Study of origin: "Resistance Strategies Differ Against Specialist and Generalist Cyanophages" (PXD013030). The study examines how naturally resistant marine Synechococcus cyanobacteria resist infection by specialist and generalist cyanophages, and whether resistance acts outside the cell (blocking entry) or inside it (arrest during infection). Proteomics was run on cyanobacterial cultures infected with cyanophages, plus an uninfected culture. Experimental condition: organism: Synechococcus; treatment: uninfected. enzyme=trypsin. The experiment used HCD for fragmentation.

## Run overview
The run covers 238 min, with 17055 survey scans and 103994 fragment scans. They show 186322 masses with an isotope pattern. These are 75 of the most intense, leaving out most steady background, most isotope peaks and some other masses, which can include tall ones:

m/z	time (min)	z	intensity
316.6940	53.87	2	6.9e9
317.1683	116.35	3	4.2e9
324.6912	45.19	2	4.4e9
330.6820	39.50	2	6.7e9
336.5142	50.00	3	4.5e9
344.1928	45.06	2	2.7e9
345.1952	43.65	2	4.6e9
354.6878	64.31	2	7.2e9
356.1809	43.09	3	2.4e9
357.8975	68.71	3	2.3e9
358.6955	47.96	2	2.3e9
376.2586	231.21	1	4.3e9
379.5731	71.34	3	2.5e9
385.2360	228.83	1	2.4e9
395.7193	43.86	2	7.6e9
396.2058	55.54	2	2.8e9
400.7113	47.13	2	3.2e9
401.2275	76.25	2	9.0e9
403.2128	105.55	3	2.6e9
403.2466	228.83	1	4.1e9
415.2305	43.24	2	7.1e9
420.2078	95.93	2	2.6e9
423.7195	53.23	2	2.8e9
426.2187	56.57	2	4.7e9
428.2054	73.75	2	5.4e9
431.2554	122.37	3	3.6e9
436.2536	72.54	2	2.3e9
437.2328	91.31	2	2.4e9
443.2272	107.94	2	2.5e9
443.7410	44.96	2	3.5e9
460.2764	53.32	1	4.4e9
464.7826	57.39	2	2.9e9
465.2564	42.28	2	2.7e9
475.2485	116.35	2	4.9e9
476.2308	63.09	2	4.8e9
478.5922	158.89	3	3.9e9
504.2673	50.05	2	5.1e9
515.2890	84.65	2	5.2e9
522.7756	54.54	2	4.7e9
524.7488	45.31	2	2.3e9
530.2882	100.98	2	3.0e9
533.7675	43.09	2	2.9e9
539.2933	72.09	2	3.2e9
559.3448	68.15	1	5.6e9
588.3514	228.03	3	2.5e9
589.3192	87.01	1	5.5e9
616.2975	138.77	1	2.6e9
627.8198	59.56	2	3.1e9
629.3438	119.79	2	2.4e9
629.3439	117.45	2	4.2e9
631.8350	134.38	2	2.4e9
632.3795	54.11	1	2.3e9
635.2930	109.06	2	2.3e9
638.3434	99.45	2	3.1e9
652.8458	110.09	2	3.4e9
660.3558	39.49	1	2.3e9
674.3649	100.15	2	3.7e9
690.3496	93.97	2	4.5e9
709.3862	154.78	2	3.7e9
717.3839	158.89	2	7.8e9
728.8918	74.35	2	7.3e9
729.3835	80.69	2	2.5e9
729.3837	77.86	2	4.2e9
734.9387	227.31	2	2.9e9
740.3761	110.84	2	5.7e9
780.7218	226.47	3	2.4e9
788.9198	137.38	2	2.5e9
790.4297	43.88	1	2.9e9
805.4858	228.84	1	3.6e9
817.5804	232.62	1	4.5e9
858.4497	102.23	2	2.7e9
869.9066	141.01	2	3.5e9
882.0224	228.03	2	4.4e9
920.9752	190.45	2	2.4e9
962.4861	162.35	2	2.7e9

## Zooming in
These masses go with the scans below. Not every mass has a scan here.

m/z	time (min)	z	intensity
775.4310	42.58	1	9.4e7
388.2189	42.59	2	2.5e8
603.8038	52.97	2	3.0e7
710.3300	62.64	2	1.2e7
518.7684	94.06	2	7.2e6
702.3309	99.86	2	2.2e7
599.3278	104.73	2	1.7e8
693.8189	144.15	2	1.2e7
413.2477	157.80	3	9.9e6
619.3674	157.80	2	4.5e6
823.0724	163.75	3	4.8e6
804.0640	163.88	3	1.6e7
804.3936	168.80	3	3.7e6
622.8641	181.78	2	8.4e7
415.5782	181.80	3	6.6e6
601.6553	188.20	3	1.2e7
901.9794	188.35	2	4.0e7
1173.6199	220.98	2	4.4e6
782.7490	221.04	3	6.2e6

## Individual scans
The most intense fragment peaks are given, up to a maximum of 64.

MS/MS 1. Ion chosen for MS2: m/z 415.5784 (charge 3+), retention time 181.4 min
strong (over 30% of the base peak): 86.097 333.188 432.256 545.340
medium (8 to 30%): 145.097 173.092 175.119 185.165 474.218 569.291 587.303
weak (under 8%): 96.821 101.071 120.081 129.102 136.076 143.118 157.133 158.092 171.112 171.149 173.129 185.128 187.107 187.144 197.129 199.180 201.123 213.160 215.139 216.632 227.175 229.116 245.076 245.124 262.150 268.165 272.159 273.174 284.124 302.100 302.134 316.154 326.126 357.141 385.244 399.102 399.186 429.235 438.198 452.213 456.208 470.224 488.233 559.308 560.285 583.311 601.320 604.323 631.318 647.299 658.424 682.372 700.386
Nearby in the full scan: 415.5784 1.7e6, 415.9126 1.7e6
ID: TAVSDLILVASR (confidence 0.99)
Assignments:
imm. L/I 86.097
int(AV-CO) 143.118
a2+ 145.097
y1-NH3+ 158.092
int(AV) 171.112
b2+ 173.092
y1+ 175.119
int(LV-CO) 185.165
int(VS) 187.107
int(LI-CO) 199.180
int(DL-CO) 201.123
int(LV) 213.160
y4++ 216.632
int(LI) 227.175
int(DL) 229.116
y2-NH3+ 245.124
y2+ 262.150
b3+ 272.159
y5++ 273.174
int(VSD-H2O) 284.124
int(VSD) 302.134
y3+ 333.188
int(SDLI) 429.235
y4+ 432.256
b5-H2O+ 456.208
b5+ 474.218
y5+ 545.340
a6+ 559.308
b6-H2O+ 569.291
b6+ 587.303
y6+ 658.424
b7-H2O+ 682.372
b7+ 700.386

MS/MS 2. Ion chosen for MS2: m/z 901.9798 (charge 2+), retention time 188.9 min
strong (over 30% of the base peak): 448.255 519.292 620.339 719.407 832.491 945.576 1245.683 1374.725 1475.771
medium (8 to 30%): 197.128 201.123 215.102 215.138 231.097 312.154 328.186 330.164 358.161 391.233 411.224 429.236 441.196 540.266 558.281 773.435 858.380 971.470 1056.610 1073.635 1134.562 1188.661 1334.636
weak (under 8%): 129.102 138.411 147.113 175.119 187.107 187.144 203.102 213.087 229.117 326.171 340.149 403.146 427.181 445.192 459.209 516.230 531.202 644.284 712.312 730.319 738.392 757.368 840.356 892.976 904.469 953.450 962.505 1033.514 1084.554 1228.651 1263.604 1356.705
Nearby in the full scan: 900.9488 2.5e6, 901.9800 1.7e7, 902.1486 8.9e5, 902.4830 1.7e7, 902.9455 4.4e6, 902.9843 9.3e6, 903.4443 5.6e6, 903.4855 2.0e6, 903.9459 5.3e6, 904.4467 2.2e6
ID: VDLTEGDQILVTAGPFK (confidence 0.99)
Assignments:
y1-H2O+ 129.102
y1+ 147.113
a2+ 187.107
int(LT-CO) 187.144
int(LT-H2O) 197.128
int(VT) 201.123
int(TE-CO) 203.102
int(TE-H2O) 213.087
b2+ 215.102
int(LT) 215.138
int(DL) 229.117
int(TE) 231.097
int(DLT-H2O) 312.154
b3+ 328.186
int(DLT) 330.164
y3+ 391.233
int(TEGD) 403.146
b4-H2O+ 411.224
b4+ 429.236
y4+ 448.255
int(DLTE) 459.209
y5+ 519.292
b5-H2O+ 540.266
b5+ 558.281
y6+ 620.339
b7-H2O+ 712.312
y7+ 719.407
b7+ 730.319
y14++ 738.392
y8+ 832.491
b8+ 858.380
precursor-H2O++ 892.976
y9+ 945.576
b9-H2O+ 953.450
b9+ 971.470
y10-NH3+ 1056.610
y10+ 1073.635
b10+ 1084.554
y11+ 1188.661
y12-NH3+ 1228.651
y12+ 1245.683
y13-H2O+ 1356.705
y13+ 1374.725
y14+ 1475.771

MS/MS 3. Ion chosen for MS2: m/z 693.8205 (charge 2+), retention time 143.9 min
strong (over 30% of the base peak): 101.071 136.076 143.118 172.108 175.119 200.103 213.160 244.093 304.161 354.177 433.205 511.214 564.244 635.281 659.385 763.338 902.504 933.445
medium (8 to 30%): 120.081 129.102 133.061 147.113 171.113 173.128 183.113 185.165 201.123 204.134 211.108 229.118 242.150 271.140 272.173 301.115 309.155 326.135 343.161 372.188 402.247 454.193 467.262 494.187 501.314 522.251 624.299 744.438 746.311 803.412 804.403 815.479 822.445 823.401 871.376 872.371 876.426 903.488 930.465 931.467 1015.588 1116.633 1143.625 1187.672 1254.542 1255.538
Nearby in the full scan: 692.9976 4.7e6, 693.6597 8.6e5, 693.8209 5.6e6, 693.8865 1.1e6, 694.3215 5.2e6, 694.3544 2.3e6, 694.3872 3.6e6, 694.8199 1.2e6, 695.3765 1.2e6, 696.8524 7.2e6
ID: [-17.0265]-QVDQGLQAMEER (confidence 0.99)
Assignments:
imm. Q 101.071
int(GL-CO) 143.118
int(GL) 171.113
int(QA-CO) 172.108
y1+ 175.119
a2+ 183.113
int(QA) 200.103
b2+ 211.108
int(LQ) 242.150
int(DQ) 244.093
int(DQG) 301.115
y2+ 304.161
b3+ 326.135
int(VDQ) 343.161
y3+ 433.205
b4+ 454.193
b5-NH3+ 494.187
b5+ 511.214
y9-H2O++ 522.251
y4+ 564.244
b6+ 624.299
y5+ 635.281
y6-NH3+ 746.311
y6+ 763.338
b8+ 823.401
y7+ 876.426
y8+ 933.445

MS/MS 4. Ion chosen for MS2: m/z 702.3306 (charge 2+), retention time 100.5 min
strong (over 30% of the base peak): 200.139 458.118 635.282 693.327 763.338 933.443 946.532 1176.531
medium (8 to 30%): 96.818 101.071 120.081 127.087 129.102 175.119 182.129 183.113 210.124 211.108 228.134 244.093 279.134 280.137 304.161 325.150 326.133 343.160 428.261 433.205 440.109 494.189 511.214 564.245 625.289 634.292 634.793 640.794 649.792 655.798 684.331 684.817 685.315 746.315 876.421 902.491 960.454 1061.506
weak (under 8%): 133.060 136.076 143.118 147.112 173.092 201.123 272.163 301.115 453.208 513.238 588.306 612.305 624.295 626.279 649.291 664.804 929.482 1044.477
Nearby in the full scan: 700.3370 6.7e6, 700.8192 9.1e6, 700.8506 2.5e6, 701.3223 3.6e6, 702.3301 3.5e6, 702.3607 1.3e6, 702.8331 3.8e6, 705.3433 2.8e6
Relative to scan 3, this peptide measures about 17.02 Da heavier. Recurring here: scan 3's y1+, y2+, y3+, y4+, y5+, y6+, y7+ and y8+. Shifted by that mass: that scan's b2+ to 228.134, b3+ to 343.160.
ID: QVDQGLQAMEER (confidence 0.99)
Assignments:
a1+ 101.071
y1+ 175.119
a2+ 200.139
b2-H2O+ 210.124
b2-NH3+ 211.108
b2+ 228.134
int(DQ) 244.093
int(DQG) 301.115
y2+ 304.161
b3-H2O+ 325.150
b3-NH3+ 326.133
b3+ 343.160
y3+ 433.205
b4-H2O+ 453.208
b5-NH3+ 511.214
y4+ 564.245
b6-NH3+ 624.295
y5+ 635.282
precursor-H2O++ 693.327
y6-NH3+ 746.315
y6+ 763.338
y7+ 876.421
y8+ 933.443
y9-NH3+ 1044.477
y9+ 1061.506
y10+ 1176.531

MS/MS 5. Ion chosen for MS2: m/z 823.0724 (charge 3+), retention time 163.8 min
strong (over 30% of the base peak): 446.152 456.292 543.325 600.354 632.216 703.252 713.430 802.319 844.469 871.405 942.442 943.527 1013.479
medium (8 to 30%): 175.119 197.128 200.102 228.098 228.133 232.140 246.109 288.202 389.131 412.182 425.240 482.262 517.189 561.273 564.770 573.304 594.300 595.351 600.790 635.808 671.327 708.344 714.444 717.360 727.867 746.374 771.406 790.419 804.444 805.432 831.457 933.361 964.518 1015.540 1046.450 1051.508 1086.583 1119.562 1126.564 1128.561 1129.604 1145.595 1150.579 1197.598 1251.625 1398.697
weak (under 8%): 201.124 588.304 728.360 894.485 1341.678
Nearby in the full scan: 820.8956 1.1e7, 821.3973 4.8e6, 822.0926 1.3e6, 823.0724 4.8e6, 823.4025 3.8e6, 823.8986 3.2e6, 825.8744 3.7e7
ID: [+57.0215]-LKAM[+15.9949]EAPAAGDAAALAAYNNTFGR (confidence 0.20); LK[+57.0215]AM[+15.9949]EAPAAGDAAALAAYNNTFGR (confidence 0.10)
The fragments leave the site open.
Assignments for the leading candidate:
y1+ 175.119
int(AAG) 200.102
y2+ 232.140
int(PAAGD) 412.182
b11++ 564.770
y5+ 594.300
b13++ 635.808
b14++ 671.327
y6+ 708.344
b6+ 717.360
b15++ 727.867
y7+ 871.405
y8+ 942.442
y9+ 1013.479
y10+ 1126.564
y11+ 1197.598

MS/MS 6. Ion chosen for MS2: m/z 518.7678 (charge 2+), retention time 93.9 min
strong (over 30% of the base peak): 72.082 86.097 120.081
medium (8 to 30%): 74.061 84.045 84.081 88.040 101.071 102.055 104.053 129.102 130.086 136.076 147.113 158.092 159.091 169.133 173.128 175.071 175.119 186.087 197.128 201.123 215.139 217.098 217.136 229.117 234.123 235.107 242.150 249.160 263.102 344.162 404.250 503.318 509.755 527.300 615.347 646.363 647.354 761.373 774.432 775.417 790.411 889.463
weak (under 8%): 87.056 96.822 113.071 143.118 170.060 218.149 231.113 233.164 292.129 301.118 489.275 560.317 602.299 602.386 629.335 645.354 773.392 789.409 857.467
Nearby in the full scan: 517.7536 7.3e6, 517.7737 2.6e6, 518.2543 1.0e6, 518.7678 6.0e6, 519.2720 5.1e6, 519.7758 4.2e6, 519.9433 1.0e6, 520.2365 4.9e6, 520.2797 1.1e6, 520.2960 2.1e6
ID: FDGDVVSVAK (confidence 0.99)
Assignments:
imm. V 72.082
imm. K-NH3 84.081
imm. D 88.040
imm. F 120.081
y1-H2O+ 129.102
y1-NH3+ 130.086
y1+ 147.113
y2-NH3+ 201.123
y2+ 218.149
a2+ 235.107
b2+ 263.102
a3+ 292.129
y4+ 404.250
y5+ 503.318
y6+ 602.386
y8+ 774.432
y9+ 889.463

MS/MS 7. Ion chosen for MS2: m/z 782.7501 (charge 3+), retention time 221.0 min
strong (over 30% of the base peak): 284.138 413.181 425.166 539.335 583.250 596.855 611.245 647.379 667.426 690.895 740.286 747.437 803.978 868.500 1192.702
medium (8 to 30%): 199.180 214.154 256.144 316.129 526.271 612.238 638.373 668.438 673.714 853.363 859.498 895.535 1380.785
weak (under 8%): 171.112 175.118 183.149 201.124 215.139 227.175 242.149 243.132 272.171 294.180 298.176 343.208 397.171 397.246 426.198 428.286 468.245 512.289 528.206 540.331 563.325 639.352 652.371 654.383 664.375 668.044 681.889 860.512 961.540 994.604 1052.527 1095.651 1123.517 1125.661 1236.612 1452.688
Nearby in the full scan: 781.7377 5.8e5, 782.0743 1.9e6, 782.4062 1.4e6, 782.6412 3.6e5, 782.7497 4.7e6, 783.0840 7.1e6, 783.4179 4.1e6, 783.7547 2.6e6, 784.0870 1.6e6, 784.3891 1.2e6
ID: [-17.0265]-QTDPWELISTPTVLDKPVAPR (confidence 0.99)
Assignments:
int(VA) 171.112
y1+ 175.118
int(LI-CO) 199.180
int(IS) 201.124
int(EL-CO) 215.139
int(LI) 227.175
int(EL) 243.132
int(PW-CO) 256.144
y2+ 272.171
int(PW) 284.138
int(PTV) 298.176
int(WE) 316.129
y3+ 343.208
a4+ 397.171
int(PWE) 413.181
b4+ 425.166
int(DPWE) 528.206
a5+ 583.250
y11++ 596.855
b5+ 611.245
y12-H2O++ 638.373
int(PWELI) 639.352
y12++ 647.379
int(PTVLDK) 654.383
y6+ 667.426
y18+++ 673.714
y13-H2O++ 681.889
y13++ 690.895
b6+ 740.286
y14++ 747.437
y15++ 803.978
y16-H2O++ 859.498
y16++ 868.500
y8+ 895.535
y17++ 961.540
y9+ 994.604
y10+ 1095.651
y11+ 1192.702
y13+ 1380.785

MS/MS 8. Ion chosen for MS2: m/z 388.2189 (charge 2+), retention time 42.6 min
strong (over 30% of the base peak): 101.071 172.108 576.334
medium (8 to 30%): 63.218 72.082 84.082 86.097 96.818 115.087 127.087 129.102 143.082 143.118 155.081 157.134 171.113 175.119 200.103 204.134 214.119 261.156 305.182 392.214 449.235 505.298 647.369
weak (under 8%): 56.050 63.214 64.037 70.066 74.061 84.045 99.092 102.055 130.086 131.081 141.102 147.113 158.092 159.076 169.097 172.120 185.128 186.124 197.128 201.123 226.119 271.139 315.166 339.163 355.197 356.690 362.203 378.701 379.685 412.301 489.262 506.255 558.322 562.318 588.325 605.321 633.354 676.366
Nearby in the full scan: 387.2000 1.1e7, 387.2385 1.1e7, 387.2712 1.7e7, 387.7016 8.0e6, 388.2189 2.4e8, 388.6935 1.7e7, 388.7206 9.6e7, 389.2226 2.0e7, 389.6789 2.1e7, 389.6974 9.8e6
ID: VAVSGASGK (confidence 0.90)
Assignments:
imm. V 72.082
imm. K-NH3 84.082
y1-H2O+ 129.102
y1-NH3+ 130.086
a2+ 143.118
y1+ 147.113
b2+ 171.113
y2-H2O+ 186.124
y2+ 204.134
y4+ 362.203
y6+ 506.255
y7+ 605.321
y8+ 676.366

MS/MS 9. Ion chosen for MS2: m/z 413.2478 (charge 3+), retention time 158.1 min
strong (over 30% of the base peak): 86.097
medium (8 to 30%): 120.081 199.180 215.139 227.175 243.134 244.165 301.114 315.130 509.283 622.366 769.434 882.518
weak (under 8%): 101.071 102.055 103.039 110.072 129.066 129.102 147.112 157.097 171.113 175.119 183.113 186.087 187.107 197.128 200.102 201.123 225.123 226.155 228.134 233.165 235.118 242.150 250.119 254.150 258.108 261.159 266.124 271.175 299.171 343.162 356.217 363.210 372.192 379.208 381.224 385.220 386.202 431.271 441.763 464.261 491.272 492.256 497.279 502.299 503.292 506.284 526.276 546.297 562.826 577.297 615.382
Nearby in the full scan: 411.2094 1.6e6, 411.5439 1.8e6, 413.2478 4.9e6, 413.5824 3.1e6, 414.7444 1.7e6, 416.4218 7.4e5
ID: ILELFLQHPK (confidence 0.99)
Assignments:
imm. L/I 86.097
imm. Q 101.071
imm. E 102.055
imm. H 110.072
imm. F 120.081
y1-H2O+ 129.102
y1+ 147.112
a2+ 199.180
int(LE-CO) 215.139
int(LE-H2O) 225.123
y2-H2O+ 226.155
b2+ 227.175
int(LF-CO) 233.165
int(HP) 235.118
int(LQ) 242.150
int(LE) 243.134
y2+ 244.165
int(LF) 261.159
int(QH) 266.124
b3+ 356.217
int(LQH) 379.208
y3+ 381.224
y6++ 385.220
y7++ 441.763
y4-H2O+ 491.272
y4-NH3+ 492.256
y8-H2O++ 497.279
int(LFLQ) 502.299
y8++ 506.284
y4+ 509.283
int(FLQH) 526.276
y9++ 562.826
y5+ 622.366
y6+ 769.434
y7+ 882.518

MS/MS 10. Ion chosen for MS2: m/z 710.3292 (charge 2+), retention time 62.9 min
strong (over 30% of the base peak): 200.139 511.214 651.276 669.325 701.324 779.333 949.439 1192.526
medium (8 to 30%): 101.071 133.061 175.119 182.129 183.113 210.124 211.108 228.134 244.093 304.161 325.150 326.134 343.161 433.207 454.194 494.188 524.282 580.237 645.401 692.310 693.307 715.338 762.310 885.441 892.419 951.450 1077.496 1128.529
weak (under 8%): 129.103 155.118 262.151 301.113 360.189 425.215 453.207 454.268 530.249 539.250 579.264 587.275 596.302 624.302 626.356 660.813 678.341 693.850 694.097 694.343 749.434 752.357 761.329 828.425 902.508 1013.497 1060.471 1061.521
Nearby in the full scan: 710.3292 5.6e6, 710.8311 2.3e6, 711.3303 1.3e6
Against scan 4, the neutral mass is about 16.00 Da heavier. Shared peaks include that scan's b2+, b3+, y1+, y2+ and y3+. Shifted by that mass: that scan's y4+ to 580.237, y5+ to 651.276, y6+ to 779.333, y7+ to 892.419, y8+ to 949.439.
ID: QVDQGLQAM[+15.9949]EER (confidence 0.99)
Assignments:
a1+ 101.071
y1+ 175.119
a2+ 200.139
b2-H2O+ 210.124
b2-NH3+ 211.108
b2+ 228.134
int(DQ) 244.093
int(DQG) 301.113
y2+ 304.161
b3-H2O+ 325.150
b3-NH3+ 326.134
b3+ 343.161
y3+ 433.207
b4-H2O+ 453.207
b4-NH3+ 454.194
b5-NH3+ 511.214
y9-H2O++ 530.249
y9++ 539.250
y4+ 580.237
y5-CH4SO+ 587.275
b6-NH3+ 624.302
y5+ 651.276
precursor-H2O++ 701.324
y6-CH4SO+ 715.338
b7-NH3+ 752.357
y6-H2O+ 761.329
y6-NH3+ 762.310
y6+ 779.333
y7-CH4SO+ 828.425
y8-CH4SO+ 885.441
y7+ 892.419
y8+ 949.439
y9-CH4SO+ 1013.497
y9-NH3+ 1060.471
y9+ 1077.496
y10-CH4SO+ 1128.529
y10+ 1192.526

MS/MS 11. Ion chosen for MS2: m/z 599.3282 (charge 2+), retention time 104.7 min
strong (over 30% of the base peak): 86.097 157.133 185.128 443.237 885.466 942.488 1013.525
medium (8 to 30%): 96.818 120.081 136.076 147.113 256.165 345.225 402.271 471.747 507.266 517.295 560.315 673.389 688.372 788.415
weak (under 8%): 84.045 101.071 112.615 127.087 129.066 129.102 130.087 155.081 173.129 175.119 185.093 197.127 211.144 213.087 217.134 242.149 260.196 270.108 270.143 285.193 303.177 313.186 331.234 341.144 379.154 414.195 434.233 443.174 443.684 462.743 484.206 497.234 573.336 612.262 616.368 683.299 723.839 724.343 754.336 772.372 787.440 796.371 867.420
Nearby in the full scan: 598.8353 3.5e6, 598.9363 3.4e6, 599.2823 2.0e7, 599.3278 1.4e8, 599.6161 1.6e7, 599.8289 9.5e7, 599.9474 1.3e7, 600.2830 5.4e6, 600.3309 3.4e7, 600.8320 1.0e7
ID: AIAGPDGVDAAIK (confidence 0.99)
Assignments:
imm. L/I 86.097
int(AG-CO) 101.071
int(GP-CO) 127.087
int(AG) 129.066
y1-H2O+ 129.102
y1-NH3+ 130.087
y1+ 147.113
int(GP) 155.081
a2+ 157.133
int(PD-CO) 185.093
b2+ 185.128
int(PD) 213.087
int(IAG) 242.149
b3+ 256.165
y2+ 260.196
int(GPD) 270.108
a4+ 285.193
b4+ 313.186
y3+ 331.234
int(AGPD) 341.144
y4+ 402.271
y9-H2O++ 434.233
y9++ 443.237
y10-H2O++ 462.743
y10++ 471.747
int(PDGVD) 484.206
y11++ 507.266
y5+ 517.295
y6+ 616.368
y7+ 673.389
y8+ 788.415
b10+ 867.420
y9+ 885.466
y10+ 942.488
y11+ 1013.525

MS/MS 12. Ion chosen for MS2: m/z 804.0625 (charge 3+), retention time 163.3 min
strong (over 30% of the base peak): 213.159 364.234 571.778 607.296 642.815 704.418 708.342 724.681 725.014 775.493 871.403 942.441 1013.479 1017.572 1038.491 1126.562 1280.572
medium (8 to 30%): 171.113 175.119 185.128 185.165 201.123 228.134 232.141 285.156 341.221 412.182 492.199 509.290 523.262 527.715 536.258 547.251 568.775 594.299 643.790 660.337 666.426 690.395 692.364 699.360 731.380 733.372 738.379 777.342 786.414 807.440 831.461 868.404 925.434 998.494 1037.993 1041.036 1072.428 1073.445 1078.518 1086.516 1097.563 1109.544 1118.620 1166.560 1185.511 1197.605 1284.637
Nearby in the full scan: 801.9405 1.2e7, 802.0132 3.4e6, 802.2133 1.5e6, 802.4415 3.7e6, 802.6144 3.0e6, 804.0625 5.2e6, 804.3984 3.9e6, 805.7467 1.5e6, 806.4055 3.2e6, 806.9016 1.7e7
ID: LKAM[+15.9949]EAPAAGDAAALAAYNNTFGR (confidence 0.99)
Assignments:
y1+ 175.119
y2+ 232.141
int(PAAGD) 412.182
b11++ 536.258
b12++ 571.778
y5+ 594.299
b13++ 607.296
b14++ 642.815
b6+ 660.337
b15++ 699.360
y6+ 708.342
y7+ 871.403
y8+ 942.441
y9+ 1013.479
y10-NH3+ 1109.544
y10+ 1126.562
y11+ 1197.605

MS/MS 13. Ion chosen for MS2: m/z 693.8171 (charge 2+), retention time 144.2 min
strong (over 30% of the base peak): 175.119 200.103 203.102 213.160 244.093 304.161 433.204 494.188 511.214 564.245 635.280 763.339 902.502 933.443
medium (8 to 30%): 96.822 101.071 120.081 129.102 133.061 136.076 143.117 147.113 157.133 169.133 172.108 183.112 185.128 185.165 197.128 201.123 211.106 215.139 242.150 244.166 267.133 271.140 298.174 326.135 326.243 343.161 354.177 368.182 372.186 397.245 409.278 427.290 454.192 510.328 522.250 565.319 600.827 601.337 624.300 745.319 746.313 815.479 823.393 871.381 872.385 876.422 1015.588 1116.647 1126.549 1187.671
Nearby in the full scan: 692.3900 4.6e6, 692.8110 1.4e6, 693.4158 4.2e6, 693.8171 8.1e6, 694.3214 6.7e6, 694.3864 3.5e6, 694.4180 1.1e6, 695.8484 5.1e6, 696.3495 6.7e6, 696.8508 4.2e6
Same precursor as scan 3 and at about the same time. Recurring here: that scan's y1+, y2+, y3+, y4+, y5+, y6+, y7+ and y8+.
ID: [-17.0265]-QVDQGLQAMEER (confidence 0.99)
Assignments:
imm. Q 101.071
int(QA-CO) 172.108
y1+ 175.119
a2+ 183.112
int(QA) 200.103
b2+ 211.106
int(LQ) 242.150
int(DQ) 244.093
y2+ 304.161
b3+ 326.135
int(VDQ) 343.161
y3+ 433.204
b4+ 454.192
b5-NH3+ 494.188
b5+ 511.214
y9-H2O++ 522.250
y4+ 564.245
b6+ 624.300
y5+ 635.280
y6-NH3+ 746.313
y6+ 763.339
b8+ 823.393
y7+ 876.422
y8+ 933.443

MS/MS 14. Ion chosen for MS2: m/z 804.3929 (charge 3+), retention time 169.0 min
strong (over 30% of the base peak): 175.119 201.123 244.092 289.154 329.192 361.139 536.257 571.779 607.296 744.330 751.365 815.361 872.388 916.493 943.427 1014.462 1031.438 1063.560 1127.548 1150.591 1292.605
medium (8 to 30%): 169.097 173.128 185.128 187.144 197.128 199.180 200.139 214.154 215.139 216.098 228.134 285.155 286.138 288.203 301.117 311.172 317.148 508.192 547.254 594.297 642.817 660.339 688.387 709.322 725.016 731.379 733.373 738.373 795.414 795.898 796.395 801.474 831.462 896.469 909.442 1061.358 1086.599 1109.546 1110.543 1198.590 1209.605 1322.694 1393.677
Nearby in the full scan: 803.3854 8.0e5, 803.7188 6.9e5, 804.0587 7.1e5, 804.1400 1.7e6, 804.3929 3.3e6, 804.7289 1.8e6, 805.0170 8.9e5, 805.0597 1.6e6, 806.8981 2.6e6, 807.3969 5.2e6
Compared with scan 12, the neutral mass is about 0.99 Da heavier. Shared peaks include that scan's b6+, b11++, b12++, b13++, b14++, y1+ and y5+. Moved by the same mass: that scan's y6+ to 709.322, y7+ to 872.388, y8+ to 943.427, y9+ to 1014.462, y10+ to 1127.548.
ID: LKAM[+15.9949]EAPAAGDAAALAAYN[+0.9840]NTFGR (confidence 0.85)
Assignments:
y1+ 175.119
int(AGD) 244.092
int(APAA) 311.172
b11++ 536.257
b12++ 571.779
y5+ 594.297
b13++ 607.296
b14++ 642.817
b6+ 660.339
y6+ 709.322
y7+ 872.388
b19++ 909.442
y8+ 943.427
y9+ 1014.462
y10-H2O+ 1109.546
y10-H2O+ M+1 1110.543
y10+ 1127.548
y11+ 1198.590

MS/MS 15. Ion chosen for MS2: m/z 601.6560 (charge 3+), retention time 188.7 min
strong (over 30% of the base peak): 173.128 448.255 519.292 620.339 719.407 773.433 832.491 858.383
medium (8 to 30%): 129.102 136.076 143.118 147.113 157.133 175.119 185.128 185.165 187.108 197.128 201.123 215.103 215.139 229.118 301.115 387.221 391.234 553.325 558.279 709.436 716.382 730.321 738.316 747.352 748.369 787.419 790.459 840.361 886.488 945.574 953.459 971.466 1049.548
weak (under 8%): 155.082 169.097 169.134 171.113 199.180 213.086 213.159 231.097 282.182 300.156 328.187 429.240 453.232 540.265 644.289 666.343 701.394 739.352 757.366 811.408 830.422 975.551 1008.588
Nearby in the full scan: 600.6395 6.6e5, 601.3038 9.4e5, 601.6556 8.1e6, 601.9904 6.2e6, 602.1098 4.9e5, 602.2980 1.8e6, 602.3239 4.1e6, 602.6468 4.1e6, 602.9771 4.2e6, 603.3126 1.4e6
The same neutral mass as scan 2, in a different charge state and at about the same time. The peaks in common include that scan's y1+, y3+, y4+, y5+, y6+, y7+, y8+ and y9+.
ID: VDLTEGDQILVTAGPFK (confidence 0.99)
Assignments:
y1-H2O+ 129.102
y1+ 147.113
int(GP) 155.082
int(VT-CO) 173.128
int(LV-CO) 185.165
a2+ 187.108
int(LT-H2O) 197.128
int(VT) 201.123
int(TE-H2O) 213.086
int(LV) 213.159
b2+ 215.103
int(LT) 215.139
int(DL) 229.118
int(TE) 231.097
int(GDQ) 301.115
b3+ 328.187
y3+ 391.234
y4+ 448.255
y5+ 519.292
b5-H2O+ 540.265
b5+ 558.279
y6+ 620.339
y7-H2O+ 701.394
y7+ 719.407
b7+ 730.321
y8+ 832.491
b8+ 858.383
y9+ 945.574
b9-H2O+ 953.459
b9+ 971.466

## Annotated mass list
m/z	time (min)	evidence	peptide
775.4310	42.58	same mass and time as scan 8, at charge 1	VAVSGASGK
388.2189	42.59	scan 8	VAVSGASGK
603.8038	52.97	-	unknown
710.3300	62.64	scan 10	QVDQGLQAM[+15.9949]EER
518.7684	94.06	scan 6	FDGDVVSVAK
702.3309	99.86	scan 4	QVDQGLQAMEER
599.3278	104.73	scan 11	AIAGPDGVDAAIK
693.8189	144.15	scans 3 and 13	[-17.0265]-QVDQGLQAMEER
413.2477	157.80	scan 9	ILELFLQHPK
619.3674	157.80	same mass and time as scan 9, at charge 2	ILELFLQHPK
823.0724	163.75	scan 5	[+57.0215]-LKAM[+15.9949]EAPAAGDAAALAAYNNTFGR (only a guess)
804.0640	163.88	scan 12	LKAM[+15.9949]EAPAAGDAAALAAYNNTFGR
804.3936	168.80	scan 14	LKAM[+15.9949]EAPAAGDAAALAAYN[+0.9840]NTFGR
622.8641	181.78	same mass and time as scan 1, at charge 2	TAVSDLILVASR
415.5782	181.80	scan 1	TAVSDLILVASR
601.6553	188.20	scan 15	VDLTEGDQILVTAGPFK
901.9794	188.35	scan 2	VDLTEGDQILVTAGPFK
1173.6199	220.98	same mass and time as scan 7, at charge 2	[-17.0265]-QTDPWELISTPTVLDKPVAPR
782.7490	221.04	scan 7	[-17.0265]-QTDPWELISTPTVLDKPVAPR